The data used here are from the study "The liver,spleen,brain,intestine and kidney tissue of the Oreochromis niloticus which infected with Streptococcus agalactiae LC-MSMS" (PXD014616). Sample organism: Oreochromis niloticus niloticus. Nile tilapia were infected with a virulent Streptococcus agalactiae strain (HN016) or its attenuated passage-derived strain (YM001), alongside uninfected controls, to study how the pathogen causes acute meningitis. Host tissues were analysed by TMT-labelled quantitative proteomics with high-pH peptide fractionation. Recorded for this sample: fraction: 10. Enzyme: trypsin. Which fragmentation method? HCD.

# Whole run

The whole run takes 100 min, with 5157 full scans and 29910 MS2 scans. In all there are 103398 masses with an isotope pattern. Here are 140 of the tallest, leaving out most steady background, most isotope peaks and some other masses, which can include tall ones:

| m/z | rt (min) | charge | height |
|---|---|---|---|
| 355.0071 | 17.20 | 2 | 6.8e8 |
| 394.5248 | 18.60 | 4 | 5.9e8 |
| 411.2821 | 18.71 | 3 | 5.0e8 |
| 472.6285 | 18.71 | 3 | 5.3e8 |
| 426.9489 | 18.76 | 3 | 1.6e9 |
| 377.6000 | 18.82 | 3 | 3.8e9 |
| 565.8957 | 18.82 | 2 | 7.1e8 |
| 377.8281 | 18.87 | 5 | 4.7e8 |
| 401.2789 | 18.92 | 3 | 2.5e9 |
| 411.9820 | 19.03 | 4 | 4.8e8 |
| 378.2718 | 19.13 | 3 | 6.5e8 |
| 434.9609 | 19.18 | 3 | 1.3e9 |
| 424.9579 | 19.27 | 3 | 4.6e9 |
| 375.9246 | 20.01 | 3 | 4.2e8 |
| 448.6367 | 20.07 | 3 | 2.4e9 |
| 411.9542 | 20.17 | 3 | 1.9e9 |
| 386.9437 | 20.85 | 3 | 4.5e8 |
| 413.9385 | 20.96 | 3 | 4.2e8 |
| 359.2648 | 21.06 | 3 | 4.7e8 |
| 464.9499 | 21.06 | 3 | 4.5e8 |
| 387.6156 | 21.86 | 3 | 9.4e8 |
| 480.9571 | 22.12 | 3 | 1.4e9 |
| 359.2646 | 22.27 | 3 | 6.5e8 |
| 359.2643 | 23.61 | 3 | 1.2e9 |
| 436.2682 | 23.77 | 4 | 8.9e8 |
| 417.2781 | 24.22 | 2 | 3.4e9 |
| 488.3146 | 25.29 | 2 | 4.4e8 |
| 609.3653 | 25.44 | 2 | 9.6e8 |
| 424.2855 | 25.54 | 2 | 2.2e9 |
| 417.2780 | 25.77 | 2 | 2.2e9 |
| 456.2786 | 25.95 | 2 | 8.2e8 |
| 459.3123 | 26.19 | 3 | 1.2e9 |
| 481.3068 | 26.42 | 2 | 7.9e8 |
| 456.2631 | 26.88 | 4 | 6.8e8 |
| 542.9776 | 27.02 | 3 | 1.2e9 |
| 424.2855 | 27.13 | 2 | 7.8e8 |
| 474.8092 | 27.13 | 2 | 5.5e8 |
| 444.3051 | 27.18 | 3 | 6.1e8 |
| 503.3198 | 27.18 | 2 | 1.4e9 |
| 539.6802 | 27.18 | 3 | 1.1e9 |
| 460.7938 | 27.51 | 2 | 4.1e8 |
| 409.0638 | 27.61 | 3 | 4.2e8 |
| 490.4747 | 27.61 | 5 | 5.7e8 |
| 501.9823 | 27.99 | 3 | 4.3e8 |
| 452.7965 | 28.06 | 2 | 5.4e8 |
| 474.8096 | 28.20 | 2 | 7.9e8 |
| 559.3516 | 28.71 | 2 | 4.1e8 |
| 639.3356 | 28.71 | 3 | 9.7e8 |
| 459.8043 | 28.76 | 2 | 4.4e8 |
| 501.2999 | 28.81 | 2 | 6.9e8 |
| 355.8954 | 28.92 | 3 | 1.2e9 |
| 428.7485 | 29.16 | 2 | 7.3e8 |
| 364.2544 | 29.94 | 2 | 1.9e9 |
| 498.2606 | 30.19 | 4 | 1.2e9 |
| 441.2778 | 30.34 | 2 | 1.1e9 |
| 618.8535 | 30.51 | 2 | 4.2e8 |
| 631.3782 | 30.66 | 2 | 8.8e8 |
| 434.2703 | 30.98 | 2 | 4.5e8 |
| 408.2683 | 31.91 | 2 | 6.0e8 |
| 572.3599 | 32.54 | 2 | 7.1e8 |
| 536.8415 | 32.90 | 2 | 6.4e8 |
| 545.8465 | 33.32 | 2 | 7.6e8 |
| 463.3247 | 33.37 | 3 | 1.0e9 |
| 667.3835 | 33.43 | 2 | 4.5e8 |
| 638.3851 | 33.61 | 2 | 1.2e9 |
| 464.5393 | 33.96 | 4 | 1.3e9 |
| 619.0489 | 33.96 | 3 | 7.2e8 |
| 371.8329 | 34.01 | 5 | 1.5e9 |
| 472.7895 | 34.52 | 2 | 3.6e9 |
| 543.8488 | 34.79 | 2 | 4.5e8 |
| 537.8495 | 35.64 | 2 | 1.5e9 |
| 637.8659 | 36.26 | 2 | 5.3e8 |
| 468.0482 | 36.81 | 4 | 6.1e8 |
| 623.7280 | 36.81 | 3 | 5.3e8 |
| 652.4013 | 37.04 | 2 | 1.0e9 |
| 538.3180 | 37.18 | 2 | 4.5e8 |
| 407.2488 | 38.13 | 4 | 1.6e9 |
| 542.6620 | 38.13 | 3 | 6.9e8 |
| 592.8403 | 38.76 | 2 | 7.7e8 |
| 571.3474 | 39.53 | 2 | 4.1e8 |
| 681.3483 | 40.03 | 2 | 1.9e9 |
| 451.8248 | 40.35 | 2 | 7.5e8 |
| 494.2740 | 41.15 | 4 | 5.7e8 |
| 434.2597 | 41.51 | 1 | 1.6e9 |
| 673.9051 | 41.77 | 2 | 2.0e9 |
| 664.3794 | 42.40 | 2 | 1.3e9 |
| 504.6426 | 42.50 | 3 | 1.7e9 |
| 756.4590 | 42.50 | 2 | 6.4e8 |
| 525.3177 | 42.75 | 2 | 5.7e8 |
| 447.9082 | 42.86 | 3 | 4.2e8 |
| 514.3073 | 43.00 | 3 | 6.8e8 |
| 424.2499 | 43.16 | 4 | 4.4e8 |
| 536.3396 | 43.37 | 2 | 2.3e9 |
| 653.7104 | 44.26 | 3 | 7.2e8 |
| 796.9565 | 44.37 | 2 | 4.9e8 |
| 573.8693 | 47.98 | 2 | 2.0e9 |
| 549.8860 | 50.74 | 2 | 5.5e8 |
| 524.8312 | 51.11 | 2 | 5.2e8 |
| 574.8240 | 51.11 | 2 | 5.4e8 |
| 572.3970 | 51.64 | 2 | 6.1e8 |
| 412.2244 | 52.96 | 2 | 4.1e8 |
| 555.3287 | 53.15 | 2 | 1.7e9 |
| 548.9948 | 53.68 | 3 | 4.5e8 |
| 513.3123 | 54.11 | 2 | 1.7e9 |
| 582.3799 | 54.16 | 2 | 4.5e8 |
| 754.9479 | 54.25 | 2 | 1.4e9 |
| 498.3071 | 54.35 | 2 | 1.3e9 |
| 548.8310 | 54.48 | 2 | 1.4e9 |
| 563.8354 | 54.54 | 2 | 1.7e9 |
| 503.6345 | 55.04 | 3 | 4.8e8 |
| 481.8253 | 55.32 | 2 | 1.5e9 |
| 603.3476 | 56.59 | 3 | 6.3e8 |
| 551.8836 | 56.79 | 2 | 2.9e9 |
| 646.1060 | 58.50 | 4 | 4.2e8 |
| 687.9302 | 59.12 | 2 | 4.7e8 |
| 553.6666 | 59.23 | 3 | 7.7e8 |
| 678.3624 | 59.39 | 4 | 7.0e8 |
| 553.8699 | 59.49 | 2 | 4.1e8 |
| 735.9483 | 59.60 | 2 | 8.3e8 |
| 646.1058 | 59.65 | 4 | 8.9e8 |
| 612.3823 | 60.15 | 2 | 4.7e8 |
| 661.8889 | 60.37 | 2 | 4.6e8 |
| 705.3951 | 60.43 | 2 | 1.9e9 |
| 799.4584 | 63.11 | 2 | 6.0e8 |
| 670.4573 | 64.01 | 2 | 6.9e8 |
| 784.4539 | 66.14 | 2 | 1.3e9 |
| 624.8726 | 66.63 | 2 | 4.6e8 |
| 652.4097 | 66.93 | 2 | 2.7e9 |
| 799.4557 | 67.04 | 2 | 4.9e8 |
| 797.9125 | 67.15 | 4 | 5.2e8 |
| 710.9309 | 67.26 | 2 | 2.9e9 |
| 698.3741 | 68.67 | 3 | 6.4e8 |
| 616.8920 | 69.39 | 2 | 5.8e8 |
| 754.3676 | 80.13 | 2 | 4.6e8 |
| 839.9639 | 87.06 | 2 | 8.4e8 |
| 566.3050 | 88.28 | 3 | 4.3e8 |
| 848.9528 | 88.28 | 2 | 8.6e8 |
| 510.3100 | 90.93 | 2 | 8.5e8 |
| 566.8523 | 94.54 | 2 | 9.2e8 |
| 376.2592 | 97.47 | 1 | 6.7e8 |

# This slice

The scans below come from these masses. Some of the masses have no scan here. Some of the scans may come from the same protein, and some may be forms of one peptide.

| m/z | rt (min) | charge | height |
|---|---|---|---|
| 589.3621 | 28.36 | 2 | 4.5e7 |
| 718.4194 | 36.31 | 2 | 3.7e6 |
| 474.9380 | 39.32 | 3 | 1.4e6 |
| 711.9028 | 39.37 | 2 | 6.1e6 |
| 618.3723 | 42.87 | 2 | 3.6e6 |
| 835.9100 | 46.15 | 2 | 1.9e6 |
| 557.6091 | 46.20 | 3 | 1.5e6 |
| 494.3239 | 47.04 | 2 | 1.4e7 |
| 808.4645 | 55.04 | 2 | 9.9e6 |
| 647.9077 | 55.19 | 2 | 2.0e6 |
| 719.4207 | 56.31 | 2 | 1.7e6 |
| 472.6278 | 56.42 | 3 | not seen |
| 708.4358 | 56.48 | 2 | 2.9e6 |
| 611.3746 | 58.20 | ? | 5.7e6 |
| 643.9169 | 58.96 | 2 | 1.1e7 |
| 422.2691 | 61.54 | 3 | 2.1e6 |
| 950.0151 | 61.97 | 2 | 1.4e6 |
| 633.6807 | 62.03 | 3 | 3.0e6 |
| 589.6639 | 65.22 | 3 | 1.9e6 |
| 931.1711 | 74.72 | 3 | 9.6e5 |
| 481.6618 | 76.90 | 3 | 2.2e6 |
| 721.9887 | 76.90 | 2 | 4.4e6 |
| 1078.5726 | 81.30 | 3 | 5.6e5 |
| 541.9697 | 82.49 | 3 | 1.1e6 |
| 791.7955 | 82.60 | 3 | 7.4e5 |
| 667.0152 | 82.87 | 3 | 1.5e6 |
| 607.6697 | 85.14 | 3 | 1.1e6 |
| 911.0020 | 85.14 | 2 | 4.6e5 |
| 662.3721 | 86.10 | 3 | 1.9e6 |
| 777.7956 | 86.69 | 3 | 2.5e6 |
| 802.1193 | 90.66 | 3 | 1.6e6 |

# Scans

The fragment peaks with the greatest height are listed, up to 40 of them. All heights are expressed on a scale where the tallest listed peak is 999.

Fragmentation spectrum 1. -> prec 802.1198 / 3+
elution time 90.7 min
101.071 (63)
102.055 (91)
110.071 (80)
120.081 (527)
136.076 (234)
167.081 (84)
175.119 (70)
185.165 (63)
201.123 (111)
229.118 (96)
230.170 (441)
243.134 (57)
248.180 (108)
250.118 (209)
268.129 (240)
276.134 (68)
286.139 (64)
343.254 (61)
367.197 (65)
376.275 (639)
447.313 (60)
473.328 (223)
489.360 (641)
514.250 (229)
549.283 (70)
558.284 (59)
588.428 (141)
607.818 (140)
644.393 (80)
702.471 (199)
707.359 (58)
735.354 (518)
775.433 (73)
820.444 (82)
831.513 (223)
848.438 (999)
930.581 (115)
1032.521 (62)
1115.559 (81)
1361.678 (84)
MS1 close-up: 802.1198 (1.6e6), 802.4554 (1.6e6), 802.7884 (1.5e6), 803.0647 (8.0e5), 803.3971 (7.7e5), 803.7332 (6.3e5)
Matches:
1. (+229.16)-SMTGEIPSTVELVENVLK(+229.16) - high, 99%
Protein: Si:ch73-22o12.1 (si:ch73-22o12.1, I3K5Q3)
Peak assignments: imm. E 102.06; internal TV 201.12; internal VE 229.12; tag ion 230.17; internal EI 243.13; internal PST-H2O 268.13; internal PST 286.14; y(1) 376.28; y(2) 489.36; internal PSTVE 514.25; y(3) 588.43; y(4) 702.47; a(5) 707.36; b(5) 735.35; a(6) 820.44; y(5) 831.51; b(6) 848.44; y(6) 930.58; b(8) 1032.52; b(9)-H2O 1115.56; b(11) 1361.68

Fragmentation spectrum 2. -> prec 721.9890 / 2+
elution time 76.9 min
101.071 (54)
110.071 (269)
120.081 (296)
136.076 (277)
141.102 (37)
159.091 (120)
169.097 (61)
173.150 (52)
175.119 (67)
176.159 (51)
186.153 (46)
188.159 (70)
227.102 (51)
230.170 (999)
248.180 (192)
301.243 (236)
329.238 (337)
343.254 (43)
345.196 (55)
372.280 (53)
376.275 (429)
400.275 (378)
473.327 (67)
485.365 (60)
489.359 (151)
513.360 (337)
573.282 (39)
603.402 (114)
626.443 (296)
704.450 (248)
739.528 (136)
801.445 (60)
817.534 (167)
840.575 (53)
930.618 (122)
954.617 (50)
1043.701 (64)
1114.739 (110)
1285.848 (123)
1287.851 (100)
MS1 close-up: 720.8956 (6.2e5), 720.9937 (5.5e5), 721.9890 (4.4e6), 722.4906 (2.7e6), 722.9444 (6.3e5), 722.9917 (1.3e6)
Matches:
1. (+229.16)-VALLITNIK(+229.16) - high, 99%
Protein: Caspase-1-A (LOC100708386, I3J7G7)
Peak assignments: tag ion 230.17; a(1) 301.24; b(1) 329.24; a(2) 372.28; y(1) 376.28; b(2) 400.28; a(3) 485.37; y(2) 489.36; b(3) 513.36; y(3) 603.40; b(4) 626.44; y(4) 704.45; b(5) 739.53; y(5) 817.53; b(6) 840.58; y(6) 930.62; b(7) 954.62; y(7) 1043.70; y(8) 1114.74

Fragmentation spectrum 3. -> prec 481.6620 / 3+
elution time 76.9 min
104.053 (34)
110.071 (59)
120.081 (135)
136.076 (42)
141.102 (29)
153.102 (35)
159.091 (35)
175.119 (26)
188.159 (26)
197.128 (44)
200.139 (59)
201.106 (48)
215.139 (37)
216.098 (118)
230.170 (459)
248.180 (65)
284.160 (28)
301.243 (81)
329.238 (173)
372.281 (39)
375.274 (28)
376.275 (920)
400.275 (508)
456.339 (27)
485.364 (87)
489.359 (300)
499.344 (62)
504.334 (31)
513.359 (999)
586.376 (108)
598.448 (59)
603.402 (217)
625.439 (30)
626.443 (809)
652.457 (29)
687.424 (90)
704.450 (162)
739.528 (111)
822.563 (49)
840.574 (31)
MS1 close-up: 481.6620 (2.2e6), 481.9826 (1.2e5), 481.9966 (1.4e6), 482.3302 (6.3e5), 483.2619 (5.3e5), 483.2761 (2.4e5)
Same neutral mass as scan 2, in a different charge state and at about the same time. Shared peaks include scan 2's b(3), b(4), b(5), b(6), y(1), y(2), y(3) and y(4).
Matches:
1. (+229.16)-VALLITNIK(+229.16) - high, 99%
Protein: Caspase-1-A (LOC100708386, I3J7G7)
Peak assignments: internal IT-H2O 197.13; internal IT 215.14; internal TN 216.10; tag ion 230.17; a(1) 301.24; b(1) 329.24; a(2) 372.28; y(1) 376.28; b(2) 400.28; a(3) 485.36; y(2) 489.36; b(3) 513.36; y(3)-NH3 586.38; a(4) 598.45; y(3) 603.40; b(4) 626.44; y(4)-NH3 687.42; y(4) 704.45; b(5) 739.53; b(6)-H2O 822.56; b(6) 840.57

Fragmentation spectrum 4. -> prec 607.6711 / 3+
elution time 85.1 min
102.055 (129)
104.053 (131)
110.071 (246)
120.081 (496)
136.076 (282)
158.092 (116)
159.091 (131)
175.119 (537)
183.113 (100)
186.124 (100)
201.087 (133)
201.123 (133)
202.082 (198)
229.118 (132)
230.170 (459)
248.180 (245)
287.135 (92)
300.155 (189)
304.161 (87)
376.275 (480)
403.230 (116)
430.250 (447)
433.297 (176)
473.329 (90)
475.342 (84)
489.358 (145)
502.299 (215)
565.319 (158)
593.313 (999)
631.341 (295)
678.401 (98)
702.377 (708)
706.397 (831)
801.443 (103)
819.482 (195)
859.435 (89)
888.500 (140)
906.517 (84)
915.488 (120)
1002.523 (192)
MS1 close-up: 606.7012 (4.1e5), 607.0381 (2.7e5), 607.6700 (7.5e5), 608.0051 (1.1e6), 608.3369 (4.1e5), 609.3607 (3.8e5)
Matches:
1. (+229.16)-AEYILSNVAEVVER - high, 99%
Protein: F-box protein 22 (FBXO22, A0A669EPC3)
Peak assignments: imm. E 102.06; imm. Y 136.08; y(1)-NH3 158.09; y(1) 175.12; internal LS-H2O 183.11; internal AE 201.09; internal LS 201.12; internal SN 202.08; internal EV 229.12; tag ion 230.17; y(2)-NH3 287.14; internal VAE 300.16; y(2) 304.16; y(3) 403.23; b(2) 430.25; y(4) 502.30; a(3) 565.32; b(3) 593.31; y(5) 631.34; a(4) 678.40; y(6) 702.38; b(4) 706.40; y(7) 801.44; b(5) 819.48; b(6)-H2O 888.50; b(6) 906.52; y(8) 915.49; y(9) 1002.52

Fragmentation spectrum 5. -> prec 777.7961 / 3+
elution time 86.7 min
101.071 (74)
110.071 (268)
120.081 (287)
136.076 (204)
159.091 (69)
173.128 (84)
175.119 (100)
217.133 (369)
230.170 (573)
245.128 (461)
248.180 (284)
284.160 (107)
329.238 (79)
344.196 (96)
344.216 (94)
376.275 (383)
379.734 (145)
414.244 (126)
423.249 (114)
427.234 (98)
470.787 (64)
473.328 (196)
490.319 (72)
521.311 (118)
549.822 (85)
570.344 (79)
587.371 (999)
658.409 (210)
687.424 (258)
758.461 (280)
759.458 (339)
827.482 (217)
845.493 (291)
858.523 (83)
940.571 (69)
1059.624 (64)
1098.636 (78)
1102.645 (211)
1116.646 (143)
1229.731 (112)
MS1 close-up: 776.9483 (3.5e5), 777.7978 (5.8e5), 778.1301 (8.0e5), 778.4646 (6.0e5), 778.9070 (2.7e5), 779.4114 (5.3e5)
Matches:
1. (+229.16)-VASTVASLTGLPFVTAPNK(+229.16) - high, 99%
Protein: Fumarate hydratase, mitochondrial (FH, I3KYC9)
Peak assignments: imm. F 120.08; internal PF-CO 217.13; tag ion 230.17; internal PF 245.13; b(1) 329.24; internal PFV 344.20; y(1) 376.28; y(2) 490.32; b(4)-H2O 570.34; y(3) 587.37; y(4) 658.41; b(5) 687.42; b(6) 758.46; y(5) 759.46; b(7)-H2O 827.48; b(7) 845.49; y(6) 858.52; b(8)-H2O 940.57; b(9) 1059.62; b(10)-H2O 1098.64; y(8) 1102.65; b(10) 1116.65; b(11) 1229.73

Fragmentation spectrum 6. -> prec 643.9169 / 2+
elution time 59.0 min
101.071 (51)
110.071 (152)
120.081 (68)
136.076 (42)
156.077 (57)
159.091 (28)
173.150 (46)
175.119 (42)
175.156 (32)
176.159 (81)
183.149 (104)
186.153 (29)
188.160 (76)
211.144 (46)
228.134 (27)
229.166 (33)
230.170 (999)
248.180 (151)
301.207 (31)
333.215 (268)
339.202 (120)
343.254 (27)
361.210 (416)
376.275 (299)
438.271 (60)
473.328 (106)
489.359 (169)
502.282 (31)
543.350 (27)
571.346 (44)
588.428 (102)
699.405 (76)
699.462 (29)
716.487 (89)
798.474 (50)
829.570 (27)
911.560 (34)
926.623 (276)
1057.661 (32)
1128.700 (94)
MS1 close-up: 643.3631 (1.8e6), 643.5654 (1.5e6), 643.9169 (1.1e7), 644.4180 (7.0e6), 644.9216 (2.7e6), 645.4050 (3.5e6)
Matches:
1. (+229.16)-MPIQVIK(+229.16) - high, 99%
Protein: Fumarate hydratase, mitochondrial (FH, I3KYC9)
Peak assignments: imm. Q 101.07; internal PI-CO 183.15; internal PI 211.14; internal QV 228.13; tag ion 230.17; a(1) 333.22; internal PIQ 339.20; b(1) 361.21; y(1) 376.28; internal PIQV 438.27; y(2) 489.36; a(3) 543.35; b(3) 571.35; y(3) 588.43; b(4) 699.41; y(4)-NH3 699.46; y(4) 716.49; b(5) 798.47; y(5) 829.57; b(6) 911.56; y(6) 926.62

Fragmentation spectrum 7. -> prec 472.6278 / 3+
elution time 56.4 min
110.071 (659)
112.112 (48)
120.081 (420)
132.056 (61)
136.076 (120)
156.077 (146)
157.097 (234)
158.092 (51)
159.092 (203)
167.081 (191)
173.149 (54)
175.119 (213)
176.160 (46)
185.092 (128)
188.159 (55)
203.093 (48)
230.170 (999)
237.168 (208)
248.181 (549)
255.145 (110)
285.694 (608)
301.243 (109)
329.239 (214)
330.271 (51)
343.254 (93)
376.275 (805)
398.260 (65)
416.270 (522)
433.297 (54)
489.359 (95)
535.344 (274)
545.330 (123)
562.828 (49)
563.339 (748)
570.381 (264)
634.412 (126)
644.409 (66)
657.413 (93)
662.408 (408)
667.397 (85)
Matches:
1. (+229.16)-VSFVPSPPK(+229.16) - high, 99%
Protein: Si:ch73-22o12.1 (si:ch73-22o12.1, I3K5Q3)
Peak assignments: imm. F 120.08; internal PS-CO 157.10; internal PS-H2O 167.08; internal PS 185.09; tag ion 230.17; y(2)++ 237.17; y(3)++ 285.69; a(1) 301.24; b(1) 329.24; y(1) 376.28; b(2)-H2O 398.26; b(2) 416.27; a(3) 535.34; b(3)-H2O 545.33; b(3) 563.34; y(3) 570.38; a(4) 634.41; y(4) 657.41; b(4) 662.41

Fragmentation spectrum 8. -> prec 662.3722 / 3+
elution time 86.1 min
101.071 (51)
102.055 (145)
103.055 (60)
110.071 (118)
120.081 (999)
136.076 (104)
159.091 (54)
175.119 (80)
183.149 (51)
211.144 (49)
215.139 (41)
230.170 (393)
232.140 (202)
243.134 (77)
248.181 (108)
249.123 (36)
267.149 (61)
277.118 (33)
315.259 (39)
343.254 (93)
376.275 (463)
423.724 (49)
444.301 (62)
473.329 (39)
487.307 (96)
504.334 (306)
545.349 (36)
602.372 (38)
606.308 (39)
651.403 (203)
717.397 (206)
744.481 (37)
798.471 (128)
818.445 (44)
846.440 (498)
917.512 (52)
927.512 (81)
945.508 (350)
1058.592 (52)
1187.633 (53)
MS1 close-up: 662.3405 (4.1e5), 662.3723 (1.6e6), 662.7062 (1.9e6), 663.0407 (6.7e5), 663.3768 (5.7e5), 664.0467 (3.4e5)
Matches:
1. (+229.16)-ITTGDEVIEFFQK(+229.16) - high, 99%
Protein: Kynurenine 3-monooxygenase (KMO, A0A669EZ22)
Peak assignments: imm. Q 101.07; imm. E 102.06; imm. F 120.08; internal IE-CO 215.14; tag ion 230.17; internal IE 243.13; internal EF-CO 249.12; internal EF 277.12; a(1) 315.26; b(1) 343.25; y(1) 376.28; b(2) 444.30; y(2)-NH3 487.31; y(2) 504.33; b(3) 545.35; b(4) 602.37; y(3) 651.40; b(5) 717.40; y(4) 798.47; a(6) 818.45; b(6) 846.44; a(7) 917.51; y(5) 927.51; b(7) 945.51; b(8) 1058.59; b(9) 1187.63

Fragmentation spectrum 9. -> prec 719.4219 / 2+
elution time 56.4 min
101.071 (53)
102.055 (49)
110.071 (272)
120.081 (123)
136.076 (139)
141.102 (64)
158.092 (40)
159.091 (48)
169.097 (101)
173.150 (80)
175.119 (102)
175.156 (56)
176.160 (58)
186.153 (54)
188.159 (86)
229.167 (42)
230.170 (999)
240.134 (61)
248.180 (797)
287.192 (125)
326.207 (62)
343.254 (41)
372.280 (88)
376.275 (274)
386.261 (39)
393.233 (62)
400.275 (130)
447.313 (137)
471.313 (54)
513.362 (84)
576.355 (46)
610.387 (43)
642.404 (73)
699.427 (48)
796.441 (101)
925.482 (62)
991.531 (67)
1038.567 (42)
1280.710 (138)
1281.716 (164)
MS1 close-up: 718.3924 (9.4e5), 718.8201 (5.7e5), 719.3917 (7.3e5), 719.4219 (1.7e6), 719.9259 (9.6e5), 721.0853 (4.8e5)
Matches:
1. (+229.16)-GLLEGYEAK(+229.16) - high, 99%
Protein: Laminin subunit alpha 3 (LAMA3, A0A669EWG8)
Peak assignments: imm. E 102.06; imm. Y 136.08; tag ion 230.17; b(1) 287.19; a(2) 372.28; y(1) 376.28; b(2) 400.28; y(2) 447.31; b(3) 513.36; y(3) 576.36; b(4) 642.40; b(5) 699.43; y(5) 796.44; y(6) 925.48; b(7) 991.53; y(7) 1038.57

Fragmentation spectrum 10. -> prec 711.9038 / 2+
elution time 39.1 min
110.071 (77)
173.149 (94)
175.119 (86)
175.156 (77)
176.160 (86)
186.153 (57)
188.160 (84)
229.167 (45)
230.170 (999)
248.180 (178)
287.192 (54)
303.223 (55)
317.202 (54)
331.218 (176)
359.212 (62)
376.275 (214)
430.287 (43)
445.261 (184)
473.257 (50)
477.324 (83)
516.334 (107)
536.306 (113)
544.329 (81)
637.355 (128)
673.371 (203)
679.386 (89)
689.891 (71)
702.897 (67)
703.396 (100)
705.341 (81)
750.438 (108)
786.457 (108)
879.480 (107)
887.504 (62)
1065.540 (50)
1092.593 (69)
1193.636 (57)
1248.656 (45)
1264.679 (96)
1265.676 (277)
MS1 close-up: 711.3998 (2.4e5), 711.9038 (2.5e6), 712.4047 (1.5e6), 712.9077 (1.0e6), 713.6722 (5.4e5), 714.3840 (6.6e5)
Matches:
1. (+229.16)-TNVELTC(+57.02)K(+229.16) - high, 99%
Protein: Si:ch73-22o12.1 (si:ch73-22o12.1, I3K5Q3)
Peak assignments: tag ion 230.17; a(1) 303.22; b(1) 331.22; y(1) 376.28; b(2) 445.26; a(3) 516.33; y(2) 536.31; b(3) 544.33; y(3) 637.36; b(4) 673.37; parent-H2O++ 702.90; parent-NH3++ 703.40; y(4) 750.44; b(5) 786.46; y(5) 879.48; b(6) 887.50; y(7) 1092.59

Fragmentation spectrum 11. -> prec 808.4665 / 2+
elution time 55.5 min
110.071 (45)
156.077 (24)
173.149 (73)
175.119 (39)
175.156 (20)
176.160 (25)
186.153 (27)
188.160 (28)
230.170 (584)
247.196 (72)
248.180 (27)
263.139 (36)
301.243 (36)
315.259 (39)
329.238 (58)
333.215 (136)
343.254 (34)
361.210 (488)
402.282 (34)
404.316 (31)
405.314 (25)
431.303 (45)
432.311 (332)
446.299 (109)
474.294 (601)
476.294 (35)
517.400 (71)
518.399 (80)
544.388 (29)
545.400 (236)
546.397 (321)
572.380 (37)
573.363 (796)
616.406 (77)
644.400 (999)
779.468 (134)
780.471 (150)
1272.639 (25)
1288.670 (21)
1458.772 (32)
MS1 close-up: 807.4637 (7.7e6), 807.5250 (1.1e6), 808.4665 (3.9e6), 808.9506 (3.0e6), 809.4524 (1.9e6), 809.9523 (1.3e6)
Matches: unknown

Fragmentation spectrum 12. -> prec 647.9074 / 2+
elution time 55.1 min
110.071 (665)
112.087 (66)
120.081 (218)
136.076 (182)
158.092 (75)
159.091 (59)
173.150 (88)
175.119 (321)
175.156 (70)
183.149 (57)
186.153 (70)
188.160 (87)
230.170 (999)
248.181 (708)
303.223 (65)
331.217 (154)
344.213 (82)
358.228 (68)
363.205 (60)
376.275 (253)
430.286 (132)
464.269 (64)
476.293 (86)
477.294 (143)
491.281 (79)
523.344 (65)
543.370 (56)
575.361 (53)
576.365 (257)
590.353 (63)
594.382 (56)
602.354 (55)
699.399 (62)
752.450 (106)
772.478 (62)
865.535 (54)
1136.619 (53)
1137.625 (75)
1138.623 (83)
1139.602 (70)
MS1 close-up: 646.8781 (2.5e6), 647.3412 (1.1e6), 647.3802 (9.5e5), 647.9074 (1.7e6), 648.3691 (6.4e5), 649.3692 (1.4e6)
Matches:
1. (+229.16)-TVISAAFK(+229.16) - high, 99%
Protein: Thyroid hormone receptor associated protein 3b (thrap3b, I3K7V9)
Peak assignments: imm. F 120.08; tag ion 230.17; a(1) 303.22; b(1) 331.22; y(1) 376.28; b(2) 430.29; y(2) 523.34; b(3) 543.37; y(3) 594.38; y(5) 752.45; b(6) 772.48; y(6) 865.54

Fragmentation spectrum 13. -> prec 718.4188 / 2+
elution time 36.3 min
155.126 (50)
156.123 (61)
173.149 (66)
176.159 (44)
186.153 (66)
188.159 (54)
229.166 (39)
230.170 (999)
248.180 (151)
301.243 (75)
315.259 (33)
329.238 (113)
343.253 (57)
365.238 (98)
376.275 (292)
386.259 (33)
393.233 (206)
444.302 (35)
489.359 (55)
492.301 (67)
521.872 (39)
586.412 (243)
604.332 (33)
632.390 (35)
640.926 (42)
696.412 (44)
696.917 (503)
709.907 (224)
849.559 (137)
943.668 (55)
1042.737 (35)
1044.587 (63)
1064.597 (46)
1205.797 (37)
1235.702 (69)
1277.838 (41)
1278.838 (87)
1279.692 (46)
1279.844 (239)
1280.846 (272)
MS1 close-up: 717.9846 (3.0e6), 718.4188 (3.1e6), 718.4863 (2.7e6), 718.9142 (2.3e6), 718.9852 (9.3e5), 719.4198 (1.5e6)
Matches: no confident match

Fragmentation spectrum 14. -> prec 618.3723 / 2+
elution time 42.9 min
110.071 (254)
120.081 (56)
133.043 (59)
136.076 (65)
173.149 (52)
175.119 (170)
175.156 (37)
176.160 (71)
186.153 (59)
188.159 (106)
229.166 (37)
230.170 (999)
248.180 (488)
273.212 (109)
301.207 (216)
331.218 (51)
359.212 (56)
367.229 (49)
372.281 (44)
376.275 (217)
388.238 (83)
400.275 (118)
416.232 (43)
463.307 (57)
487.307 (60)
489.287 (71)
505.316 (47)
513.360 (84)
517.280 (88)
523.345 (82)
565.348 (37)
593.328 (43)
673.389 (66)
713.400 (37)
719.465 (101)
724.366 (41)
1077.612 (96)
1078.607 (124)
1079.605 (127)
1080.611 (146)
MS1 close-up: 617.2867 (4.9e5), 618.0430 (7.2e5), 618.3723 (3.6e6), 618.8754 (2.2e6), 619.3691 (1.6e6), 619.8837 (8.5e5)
Matches:
1. (+229.16)-EGTPVFK(+229.16) - medium, 65%
2. other - very low, 35%
Protein: 10-formyltetrahydrofolate dehydrogenase (ALDH1L2, A0A669BW49), if the peptide is right
Peak assignments: imm. F 120.08; tag ion 230.17; a(1) 331.22; b(1) 359.21; y(1) 376.28; a(2) 388.24; b(2) 416.23; a(3) 489.29; b(3) 517.28; y(2) 523.35; b(5) 713.40; y(4) 719.47

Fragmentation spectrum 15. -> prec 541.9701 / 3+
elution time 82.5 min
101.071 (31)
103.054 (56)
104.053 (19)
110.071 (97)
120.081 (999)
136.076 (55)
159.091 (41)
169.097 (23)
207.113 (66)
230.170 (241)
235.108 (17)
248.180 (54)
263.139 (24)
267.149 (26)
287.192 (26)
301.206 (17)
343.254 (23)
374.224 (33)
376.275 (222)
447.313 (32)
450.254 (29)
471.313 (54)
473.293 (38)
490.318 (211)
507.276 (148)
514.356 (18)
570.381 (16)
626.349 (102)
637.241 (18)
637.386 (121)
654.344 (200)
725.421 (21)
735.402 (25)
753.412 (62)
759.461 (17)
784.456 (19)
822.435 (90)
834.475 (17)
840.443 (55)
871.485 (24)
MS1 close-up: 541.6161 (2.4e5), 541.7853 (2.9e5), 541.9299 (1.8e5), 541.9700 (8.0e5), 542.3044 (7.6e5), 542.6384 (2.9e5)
Matches:
1. (+229.16)-GYGFVSFFNK(+229.16) - high, 99%
Protein: Cytotoxic granule associated RNA binding protein TIA1 (tia1, A0A669BKH3)
Peak assignments: imm. F 120.08; imm. Y 136.08; internal SF-CO 207.11; tag ion 230.17; internal SF 235.11; b(1) 287.19; y(1) 376.28; b(2) 450.25; y(2)-NH3 473.29; y(2) 490.32; b(3) 507.28; a(4) 626.35; y(3) 637.39; b(4) 654.34; a(5) 725.42; b(5)-H2O 735.40; b(5) 753.41; y(4) 784.46; b(6)-H2O 822.44; b(6) 840.44; y(5) 871.49

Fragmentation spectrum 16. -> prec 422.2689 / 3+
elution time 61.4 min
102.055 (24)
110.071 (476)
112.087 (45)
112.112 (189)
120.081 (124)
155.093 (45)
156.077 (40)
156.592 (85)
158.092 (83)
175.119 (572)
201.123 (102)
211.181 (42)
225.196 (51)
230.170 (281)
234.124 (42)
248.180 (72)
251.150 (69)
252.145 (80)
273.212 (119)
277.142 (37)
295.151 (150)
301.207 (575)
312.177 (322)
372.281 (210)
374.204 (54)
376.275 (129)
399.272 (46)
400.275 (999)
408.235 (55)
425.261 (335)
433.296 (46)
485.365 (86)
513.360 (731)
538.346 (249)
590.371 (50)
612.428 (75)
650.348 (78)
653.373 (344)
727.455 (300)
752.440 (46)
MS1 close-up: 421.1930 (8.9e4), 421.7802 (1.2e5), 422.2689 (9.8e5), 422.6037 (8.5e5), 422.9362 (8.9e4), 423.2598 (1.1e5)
Matches:
1. (+229.16)-AVLVDLLHR - high, 99%
Protein: Purine nucleoside phosphorylase LACC1 (LACC1, I3KGV1)
Peak assignments: imm. H 110.07; imm. R-NH3 112.09; y(2)++ 156.59; y(1)-NH3 158.09; y(1) 175.12; tag ion 230.17; internal LH 251.15; a(1) 273.21; y(2)-NH3 295.15; b(1) 301.21; y(2) 312.18; a(2) 372.28; b(2) 400.28; y(3)-NH3 408.24; y(3) 425.26; a(3) 485.37; b(3) 513.36; y(4) 538.35; b(4) 612.43; y(5) 653.37; b(5) 727.46; y(6) 752.44

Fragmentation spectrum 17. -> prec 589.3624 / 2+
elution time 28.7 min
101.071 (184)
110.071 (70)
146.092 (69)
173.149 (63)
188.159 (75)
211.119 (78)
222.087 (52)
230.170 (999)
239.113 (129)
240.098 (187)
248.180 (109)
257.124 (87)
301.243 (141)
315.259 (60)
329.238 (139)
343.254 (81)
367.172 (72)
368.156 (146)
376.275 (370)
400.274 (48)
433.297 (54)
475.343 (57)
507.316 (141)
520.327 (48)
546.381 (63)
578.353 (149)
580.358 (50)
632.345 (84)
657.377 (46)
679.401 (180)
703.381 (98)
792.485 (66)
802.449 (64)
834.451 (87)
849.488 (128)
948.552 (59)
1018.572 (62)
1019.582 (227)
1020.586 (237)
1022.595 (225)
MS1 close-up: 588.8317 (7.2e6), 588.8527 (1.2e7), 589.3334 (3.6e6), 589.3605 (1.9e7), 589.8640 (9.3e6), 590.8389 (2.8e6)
Matches:
1. (+229.16)-VSSEAVK(+229.16) - fairly high, 95%
Protein: Protein phosphatase 1A (PPM1A, I3KW50)
Peak assignments: tag ion 230.17; a(1) 301.24; b(1) 329.24; y(1) 376.28; y(2) 475.34; y(3) 546.38; parent-H2O++ 580.36; b(4) 632.35; b(5) 703.38; b(6) 802.45; y(6) 849.49

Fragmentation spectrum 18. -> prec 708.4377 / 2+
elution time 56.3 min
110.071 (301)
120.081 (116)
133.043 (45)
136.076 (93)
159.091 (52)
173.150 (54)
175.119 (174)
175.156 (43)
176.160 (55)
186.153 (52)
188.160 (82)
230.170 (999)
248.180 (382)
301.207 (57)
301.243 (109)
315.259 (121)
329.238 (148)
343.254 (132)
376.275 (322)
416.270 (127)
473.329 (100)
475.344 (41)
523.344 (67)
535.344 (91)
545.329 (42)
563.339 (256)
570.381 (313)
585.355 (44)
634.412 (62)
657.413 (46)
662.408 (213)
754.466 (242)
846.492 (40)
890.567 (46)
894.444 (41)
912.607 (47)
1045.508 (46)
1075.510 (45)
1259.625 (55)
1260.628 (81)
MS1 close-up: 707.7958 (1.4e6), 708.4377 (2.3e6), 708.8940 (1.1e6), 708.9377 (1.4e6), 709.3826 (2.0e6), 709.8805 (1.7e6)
The same neutral mass as scan 7, at another charge and at about the same time. Shared peaks include scan 7's b(1), b(2), b(3), b(4), y(1), y(3) and y(4).
Matches:
1. (+229.16)-VSFVPSPPK(+229.16) - high, 99%
Protein: Si:ch73-22o12.1 (si:ch73-22o12.1, I3K5Q3)
Peak assignments: imm. F 120.08; tag ion 230.17; a(1) 301.24; b(1) 329.24; y(1) 376.28; b(2) 416.27; y(2) 473.33; a(3) 535.34; b(3)-H2O 545.33; b(3) 563.34; y(3) 570.38; a(4) 634.41; y(4) 657.41; b(4) 662.41; y(5) 754.47; b(6) 846.49

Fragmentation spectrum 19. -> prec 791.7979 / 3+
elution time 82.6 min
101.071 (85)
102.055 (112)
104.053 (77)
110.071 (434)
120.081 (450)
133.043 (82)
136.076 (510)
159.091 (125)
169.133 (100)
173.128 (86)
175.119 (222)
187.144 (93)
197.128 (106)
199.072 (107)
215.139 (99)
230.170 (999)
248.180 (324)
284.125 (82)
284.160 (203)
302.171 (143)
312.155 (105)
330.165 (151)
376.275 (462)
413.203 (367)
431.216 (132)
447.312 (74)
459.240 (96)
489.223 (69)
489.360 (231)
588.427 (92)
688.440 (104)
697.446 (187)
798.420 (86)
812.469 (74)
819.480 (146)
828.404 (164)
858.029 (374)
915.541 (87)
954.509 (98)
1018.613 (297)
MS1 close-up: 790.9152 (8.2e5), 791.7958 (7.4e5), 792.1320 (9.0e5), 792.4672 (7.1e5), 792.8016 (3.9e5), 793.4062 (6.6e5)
Matches:
1. (+42.01)-SSITIDPELK(+229.16)PGEFVIK(+229.16) - high, 98%
Protein: Furry homolog, like (FRYL, I3J4N2)
Peak assignments: a(1) 102.06; imm. F 120.08; internal IT-CO 187.14; internal IT-H2O 197.13; b(2)-H2O 199.07; internal IT 215.14; tag ion 230.17; internal PGE 284.13; a(3) 302.17; b(3)-H2O 312.16; b(3) 330.17; y(1) 376.28; b(4)-H2O 413.20; b(4) 431.22; y(2) 489.36; y(3) 588.43; y(8)++ 688.44; internal PELK(+229.16) 697.45; y(11)++ 858.03; y(12)++ 915.54; y(7) 1018.61

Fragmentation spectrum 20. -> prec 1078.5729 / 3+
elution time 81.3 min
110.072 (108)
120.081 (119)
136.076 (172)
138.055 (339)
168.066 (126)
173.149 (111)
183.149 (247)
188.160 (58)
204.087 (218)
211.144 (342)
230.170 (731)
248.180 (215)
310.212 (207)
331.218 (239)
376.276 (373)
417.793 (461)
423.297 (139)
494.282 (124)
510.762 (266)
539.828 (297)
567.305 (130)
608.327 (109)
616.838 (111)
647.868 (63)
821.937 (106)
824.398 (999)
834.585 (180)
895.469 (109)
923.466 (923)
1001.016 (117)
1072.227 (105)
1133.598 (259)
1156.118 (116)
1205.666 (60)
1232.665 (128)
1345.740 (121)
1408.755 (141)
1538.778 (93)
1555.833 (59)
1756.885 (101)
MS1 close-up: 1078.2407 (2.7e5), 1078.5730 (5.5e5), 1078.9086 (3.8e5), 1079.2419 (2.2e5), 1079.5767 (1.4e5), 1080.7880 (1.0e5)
Matches: unassigned

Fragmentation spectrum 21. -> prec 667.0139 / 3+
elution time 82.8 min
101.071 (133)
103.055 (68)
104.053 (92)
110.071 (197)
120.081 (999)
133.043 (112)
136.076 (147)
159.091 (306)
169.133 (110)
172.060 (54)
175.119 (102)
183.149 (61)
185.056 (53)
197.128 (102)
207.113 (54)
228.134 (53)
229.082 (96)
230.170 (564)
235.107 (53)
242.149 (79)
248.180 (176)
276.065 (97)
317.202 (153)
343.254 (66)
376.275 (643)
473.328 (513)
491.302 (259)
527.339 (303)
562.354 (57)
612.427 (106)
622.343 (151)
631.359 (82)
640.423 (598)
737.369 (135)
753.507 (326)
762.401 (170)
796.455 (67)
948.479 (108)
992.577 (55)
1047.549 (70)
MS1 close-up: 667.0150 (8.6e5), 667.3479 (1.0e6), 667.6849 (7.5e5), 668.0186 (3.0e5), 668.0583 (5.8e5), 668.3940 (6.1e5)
Matches:
1. (+229.16)-SPLLIFSDC(+57.02)DMDK(+229.16) - high, 99%
Protein: 10-formyltetrahydrofolate dehydrogenase (ALDH1L2, A0A669BW49)
Peak assignments: imm. M 104.05; imm. F 120.08; imm. C(cam) 133.04; internal FS-CO 207.11; tag ion 230.17; internal FS 235.11; internal DC(+57.02) 276.07; b(1) 317.20; y(1) 376.28; y(2) 491.30; b(3) 527.34; a(4) 612.43; y(3) 622.34; b(4) 640.42; y(4) 737.37; b(5) 753.51

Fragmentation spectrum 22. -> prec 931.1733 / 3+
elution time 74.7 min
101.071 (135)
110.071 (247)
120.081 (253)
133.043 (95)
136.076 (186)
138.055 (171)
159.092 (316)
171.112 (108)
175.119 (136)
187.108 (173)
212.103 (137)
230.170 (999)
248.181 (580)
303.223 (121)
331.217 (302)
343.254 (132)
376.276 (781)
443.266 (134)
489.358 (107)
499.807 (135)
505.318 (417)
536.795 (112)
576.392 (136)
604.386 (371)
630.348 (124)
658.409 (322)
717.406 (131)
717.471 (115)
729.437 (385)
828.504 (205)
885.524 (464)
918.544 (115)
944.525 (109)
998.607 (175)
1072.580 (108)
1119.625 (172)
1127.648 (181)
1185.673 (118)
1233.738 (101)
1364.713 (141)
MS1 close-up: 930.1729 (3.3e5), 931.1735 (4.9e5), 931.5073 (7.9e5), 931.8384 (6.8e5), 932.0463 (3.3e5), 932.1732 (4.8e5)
Matches:
1. (+229.16)-LSLGEVGLEGATASGTGGSSNLVEK(+229.16) - high, 99%
Protein: Laminin subunit alpha 3 (LAMA3, A0A669EWG8)
Peak assignments: internal LG 171.11; tag ion 230.17; b(1) 343.25; y(1) 376.28; y(2) 505.32; y(3) 604.39; y(11)-H2O++ 630.35; y(4) 717.47; b(5) 729.44; b(6) 828.50; b(7) 885.52; y(6) 918.54; b(8) 998.61; y(9) 1119.63; b(9) 1127.65; y(12) 1364.71

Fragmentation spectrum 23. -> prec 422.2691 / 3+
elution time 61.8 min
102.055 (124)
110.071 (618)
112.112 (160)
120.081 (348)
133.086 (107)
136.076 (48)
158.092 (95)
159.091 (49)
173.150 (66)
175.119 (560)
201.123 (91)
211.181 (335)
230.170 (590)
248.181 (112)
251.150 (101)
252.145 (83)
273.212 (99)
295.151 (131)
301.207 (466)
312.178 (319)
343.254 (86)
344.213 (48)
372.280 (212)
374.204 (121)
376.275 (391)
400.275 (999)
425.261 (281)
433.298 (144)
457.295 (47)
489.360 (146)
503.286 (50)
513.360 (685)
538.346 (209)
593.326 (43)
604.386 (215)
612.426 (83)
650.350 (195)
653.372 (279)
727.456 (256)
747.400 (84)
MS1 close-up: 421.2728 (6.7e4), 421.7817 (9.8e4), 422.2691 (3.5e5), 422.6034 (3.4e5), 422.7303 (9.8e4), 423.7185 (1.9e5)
Same precursor as scan 16 and at about the same time. Recurring here: that scan's b(3), b(4), b(5), y(1), y(2), y(3), y(4) and y(5).
Matches:
1. (+229.16)-AVLVDLLHR - high, 99%
Protein: Purine nucleoside phosphorylase LACC1 (LACC1, I3KGV1)
Peak assignments: imm. H 110.07; y(1)-NH3 158.09; y(1) 175.12; tag ion 230.17; internal LH 251.15; a(1) 273.21; y(2)-NH3 295.15; b(1) 301.21; y(2) 312.18; a(2) 372.28; b(2) 400.28; y(3) 425.26; b(3) 513.36; y(4) 538.35; b(4) 612.43; y(5) 653.37; b(5) 727.46

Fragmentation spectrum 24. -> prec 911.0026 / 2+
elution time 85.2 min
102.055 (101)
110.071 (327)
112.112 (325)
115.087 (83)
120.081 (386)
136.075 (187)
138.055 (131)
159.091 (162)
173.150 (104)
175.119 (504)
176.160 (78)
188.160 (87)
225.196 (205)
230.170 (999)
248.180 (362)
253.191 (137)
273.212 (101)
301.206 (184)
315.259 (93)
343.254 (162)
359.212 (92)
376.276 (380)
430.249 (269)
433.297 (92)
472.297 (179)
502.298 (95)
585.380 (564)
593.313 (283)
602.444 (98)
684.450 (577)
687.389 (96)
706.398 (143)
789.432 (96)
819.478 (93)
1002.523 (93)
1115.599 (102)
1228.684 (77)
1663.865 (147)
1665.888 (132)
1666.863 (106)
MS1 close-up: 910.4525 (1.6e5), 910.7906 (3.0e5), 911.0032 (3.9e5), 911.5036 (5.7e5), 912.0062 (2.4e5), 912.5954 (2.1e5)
The same neutral mass as scan 4, at another charge and at about the same time. Shared peaks include scan 4's b(2), b(3), b(4), b(5), y(1), y(4) and y(9).
Matches:
1. (+229.16)-AEYILSNVAEVVER - high, 99%
Protein: F-box protein 22 (FBXO22, A0A669EPC3)
Peak assignments: imm. E 102.06; imm. Y 136.08; y(1) 175.12; tag ion 230.17; a(1) 273.21; b(1) 301.21; b(2) 430.25; y(4) 502.30; b(3) 593.31; b(4) 706.40; b(5) 819.48; y(9) 1002.52; y(10) 1115.60; y(11) 1228.68

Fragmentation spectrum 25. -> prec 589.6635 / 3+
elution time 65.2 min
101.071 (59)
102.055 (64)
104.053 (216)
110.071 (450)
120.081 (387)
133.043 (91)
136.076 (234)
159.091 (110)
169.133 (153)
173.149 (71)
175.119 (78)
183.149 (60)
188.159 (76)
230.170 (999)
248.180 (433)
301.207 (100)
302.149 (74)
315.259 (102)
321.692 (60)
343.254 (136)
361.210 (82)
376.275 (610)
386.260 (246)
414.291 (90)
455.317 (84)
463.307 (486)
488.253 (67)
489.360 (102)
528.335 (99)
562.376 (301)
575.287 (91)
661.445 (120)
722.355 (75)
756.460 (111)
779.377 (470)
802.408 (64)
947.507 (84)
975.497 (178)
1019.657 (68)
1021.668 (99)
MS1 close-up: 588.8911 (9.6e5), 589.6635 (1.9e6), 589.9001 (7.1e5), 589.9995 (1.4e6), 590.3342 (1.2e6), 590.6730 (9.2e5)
Matches:
1. (+229.16)-EESFGPVMVVSK(+229.16) - high, 99%
Protein: 10-formyltetrahydrofolate dehydrogenase (ALDH1L2, A0A669BW49)
Peak assignments: imm. E 102.06; imm. M 104.05; imm. F 120.08; tag ion 230.17; internal FGP 302.15; y(1) 376.28; y(2) 463.31; b(2) 488.25; y(3) 562.38; b(3) 575.29; y(4) 661.45; b(4) 722.36; b(5) 779.38; a(7) 947.51; b(7) 975.50

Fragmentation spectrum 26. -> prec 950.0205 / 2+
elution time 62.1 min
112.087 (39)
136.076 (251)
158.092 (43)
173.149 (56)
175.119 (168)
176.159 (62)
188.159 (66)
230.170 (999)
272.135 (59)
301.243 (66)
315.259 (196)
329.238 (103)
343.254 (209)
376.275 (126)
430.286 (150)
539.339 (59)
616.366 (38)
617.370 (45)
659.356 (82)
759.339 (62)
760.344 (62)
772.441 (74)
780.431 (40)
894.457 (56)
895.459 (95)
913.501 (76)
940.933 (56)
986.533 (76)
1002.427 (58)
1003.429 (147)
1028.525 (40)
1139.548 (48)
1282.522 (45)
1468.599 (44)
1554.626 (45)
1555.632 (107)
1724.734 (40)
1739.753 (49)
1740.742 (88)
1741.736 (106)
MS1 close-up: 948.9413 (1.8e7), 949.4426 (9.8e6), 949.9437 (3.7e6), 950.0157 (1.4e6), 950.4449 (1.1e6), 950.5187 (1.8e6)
Matches:
1. (+229.16)-VSNEIVDTC(+57.02)LYK(+229.16) - high, 99%
Protein: Protein phosphatase 1A (PPM1A, I3KW50)
Peak assignments: imm. Y 136.08; tag ion 230.17; a(1) 301.24; b(1) 329.24; y(1) 376.28; y(2) 539.34; b(4) 659.36; b(5) 772.44; y(5) 913.50; b(7) 986.53; y(6) 1028.53

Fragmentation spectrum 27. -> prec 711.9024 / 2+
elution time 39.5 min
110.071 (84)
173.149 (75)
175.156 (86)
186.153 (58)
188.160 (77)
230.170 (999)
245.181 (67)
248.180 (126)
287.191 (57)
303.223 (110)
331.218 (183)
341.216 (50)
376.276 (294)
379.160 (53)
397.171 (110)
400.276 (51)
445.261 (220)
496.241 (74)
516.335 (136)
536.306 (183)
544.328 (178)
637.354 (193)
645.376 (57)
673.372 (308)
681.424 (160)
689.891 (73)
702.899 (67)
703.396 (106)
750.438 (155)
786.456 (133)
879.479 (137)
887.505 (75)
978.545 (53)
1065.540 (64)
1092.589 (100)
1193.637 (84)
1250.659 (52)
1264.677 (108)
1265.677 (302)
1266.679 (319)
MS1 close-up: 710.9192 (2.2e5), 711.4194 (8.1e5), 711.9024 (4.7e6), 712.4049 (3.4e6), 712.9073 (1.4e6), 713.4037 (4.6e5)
Same precursor as scan 10 and at about the same time. The peaks in common include scan 10's b(5), b(6), y(1), y(2), y(3), y(4), y(5) and y(7).
Matches:
1. (+229.16)-TNVELTC(+57.02)K(+229.16) - high, 99%
Protein: Si:ch73-22o12.1 (si:ch73-22o12.1, I3K5Q3)
Peak assignments: tag ion 230.17; a(1) 303.22; b(1) 331.22; y(1) 376.28; b(2) 445.26; a(3) 516.34; y(2) 536.31; b(3) 544.33; y(3) 637.35; a(4) 645.38; b(4) 673.37; parent-H2O++ 702.90; parent-NH3++ 703.40; y(4) 750.44; b(5) 786.46; y(5) 879.48; b(6) 887.51; y(6) 978.55; y(7) 1092.59

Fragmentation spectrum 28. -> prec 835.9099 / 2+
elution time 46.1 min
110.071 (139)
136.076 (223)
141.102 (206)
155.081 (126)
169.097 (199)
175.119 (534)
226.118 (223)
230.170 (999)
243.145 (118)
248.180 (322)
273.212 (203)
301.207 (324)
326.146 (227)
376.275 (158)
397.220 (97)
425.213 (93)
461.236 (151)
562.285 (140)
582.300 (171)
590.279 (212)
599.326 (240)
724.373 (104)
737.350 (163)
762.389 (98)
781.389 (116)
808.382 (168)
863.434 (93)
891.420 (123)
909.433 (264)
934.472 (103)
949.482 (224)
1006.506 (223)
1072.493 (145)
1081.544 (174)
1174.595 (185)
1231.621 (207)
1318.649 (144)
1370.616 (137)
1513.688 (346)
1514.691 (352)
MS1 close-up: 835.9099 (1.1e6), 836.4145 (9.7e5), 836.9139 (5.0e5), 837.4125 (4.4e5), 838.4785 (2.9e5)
Matches:
1. (+229.16)-AC(+57.02)EFATYPGGNVR - high, 99%
Protein: Si:ch73-22o12.1 (si:ch73-22o12.1, I3K5Q3)
Peak assignments: imm. Y 136.08; internal PG 155.08; y(1) 175.12; tag ion 230.17; a(1) 273.21; b(1) 301.21; internal PGGN 326.15; internal PGGNV 425.21; b(2) 461.24; a(3) 562.29; y(6)-NH3 582.30; b(3) 590.28; y(6) 599.33; b(4) 737.35; y(7) 762.39; b(5) 808.38; y(8) 863.43; b(6)-H2O 891.42; b(6) 909.43; y(9) 934.47; b(7) 1072.49; y(10) 1081.54; y(12) 1370.62

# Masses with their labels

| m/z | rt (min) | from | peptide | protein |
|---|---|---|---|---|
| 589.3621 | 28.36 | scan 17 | (+229.16)-VSSEAVK(+229.16) | PPM1A |
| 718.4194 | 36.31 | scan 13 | unlabelled | - |
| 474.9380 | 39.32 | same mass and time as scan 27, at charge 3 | (+229.16)-TNVELTC(+57.02)K(+229.16) | si:ch73-22o12.1 |
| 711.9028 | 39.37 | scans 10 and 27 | (+229.16)-TNVELTC(+57.02)K(+229.16) | si:ch73-22o12.1 |
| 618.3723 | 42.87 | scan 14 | (+229.16)-EGTPVFK(+229.16) (uncertain) | ALDH1L2, if the peptide is right |
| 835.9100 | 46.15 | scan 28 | (+229.16)-AC(+57.02)EFATYPGGNVR | si:ch73-22o12.1 |
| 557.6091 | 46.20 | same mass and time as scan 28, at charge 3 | (+229.16)-AC(+57.02)EFATYPGGNVR | si:ch73-22o12.1 |
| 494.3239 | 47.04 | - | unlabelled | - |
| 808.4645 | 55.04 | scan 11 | unlabelled | - |
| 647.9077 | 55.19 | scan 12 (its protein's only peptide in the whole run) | (+229.16)-TVISAAFK(+229.16) | thrap3b (rests on one peptide) |
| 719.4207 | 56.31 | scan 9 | (+229.16)-GLLEGYEAK(+229.16) | LAMA3 |
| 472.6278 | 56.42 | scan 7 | (+229.16)-VSFVPSPPK(+229.16) | si:ch73-22o12.1 |
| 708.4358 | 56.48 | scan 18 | (+229.16)-VSFVPSPPK(+229.16) | si:ch73-22o12.1 |
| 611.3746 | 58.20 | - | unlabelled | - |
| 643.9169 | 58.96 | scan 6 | (+229.16)-MPIQVIK(+229.16) | Fumarate hydratase, mitochondrial (I3KYC9) |
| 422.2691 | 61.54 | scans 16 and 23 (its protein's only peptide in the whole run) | (+229.16)-AVLVDLLHR | LACC1 (rests on one peptide) |
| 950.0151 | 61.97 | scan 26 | (+229.16)-VSNEIVDTC(+57.02)LYK(+229.16) | PPM1A |
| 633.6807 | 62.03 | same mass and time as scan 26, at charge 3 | (+229.16)-VSNEIVDTC(+57.02)LYK(+229.16) | PPM1A |
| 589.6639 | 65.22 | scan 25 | (+229.16)-EESFGPVMVVSK(+229.16) | ALDH1L2 |
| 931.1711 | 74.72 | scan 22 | (+229.16)-LSLGEVGLEGATASGTGGSSNLVEK(+229.16) | LAMA3 |
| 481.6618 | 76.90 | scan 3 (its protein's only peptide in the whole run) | (+229.16)-VALLITNIK(+229.16) | Caspase-1-A (I3J7G7) (rests on one peptide) |
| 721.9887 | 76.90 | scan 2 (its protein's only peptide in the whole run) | (+229.16)-VALLITNIK(+229.16) | Caspase-1-A (I3J7G7) (rests on one peptide) |
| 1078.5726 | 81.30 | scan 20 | unlabelled | - |
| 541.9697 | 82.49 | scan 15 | (+229.16)-GYGFVSFFNK(+229.16) | tia1 |
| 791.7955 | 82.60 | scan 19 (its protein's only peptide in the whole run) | (+42.01)-SSITIDPELK(+229.16)PGEFVIK(+229.16) | FRYL (rests on one peptide) |
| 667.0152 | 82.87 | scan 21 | (+229.16)-SPLLIFSDC(+57.02)DMDK(+229.16) | ALDH1L2 |
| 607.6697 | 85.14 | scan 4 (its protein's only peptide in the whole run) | (+229.16)-AEYILSNVAEVVER | FBXO22 (rests on one peptide) |
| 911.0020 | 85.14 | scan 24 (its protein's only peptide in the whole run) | (+229.16)-AEYILSNVAEVVER | FBXO22 (rests on one peptide) |
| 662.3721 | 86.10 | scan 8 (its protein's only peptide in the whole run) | (+229.16)-ITTGDEVIEFFQK(+229.16) | KMO (rests on one peptide) |
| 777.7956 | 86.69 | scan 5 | (+229.16)-VASTVASLTGLPFVTAPNK(+229.16) | Fumarate hydratase, mitochondrial (I3KYC9) |
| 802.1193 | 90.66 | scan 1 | (+229.16)-SMTGEIPSTVELVENVLK(+229.16) | si:ch73-22o12.1 |

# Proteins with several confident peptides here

- Scans 1, 7, 10, 18, 27 and 28: 4 peptides of Si:ch73-22o12.1 (si:ch73-22o12.1, I3K5Q3). These scans cover residues 102-110, 130-142, 267-274 and 288-305 of its 530 residues.
- Scans 5 and 6: 2 peptides of Fumarate hydratase, mitochondrial (FH, I3KYC9). These scans cover residues 77-83 and 282-300 of its 499 residues.
- Scans 9 and 22: 2 peptides of Laminin subunit alpha 3 (LAMA3, A0A669EWG8). These scans cover residues 1625-1649 and 1898-1906 of its 2691 residues.
- Scans 17 and 26: 2 peptides of Protein phosphatase 1A (PPM1A, I3KW50). These scans cover residues 268-279 and 298-304 of its 384 residues.
- Scans 21 and 25: 2 peptides of 10-formyltetrahydrofolate dehydrogenase (ALDH1L2, A0A669BW49). These scans cover residues 702-714 and 827-838 of its 926 residues. Scan 14 may belong here too.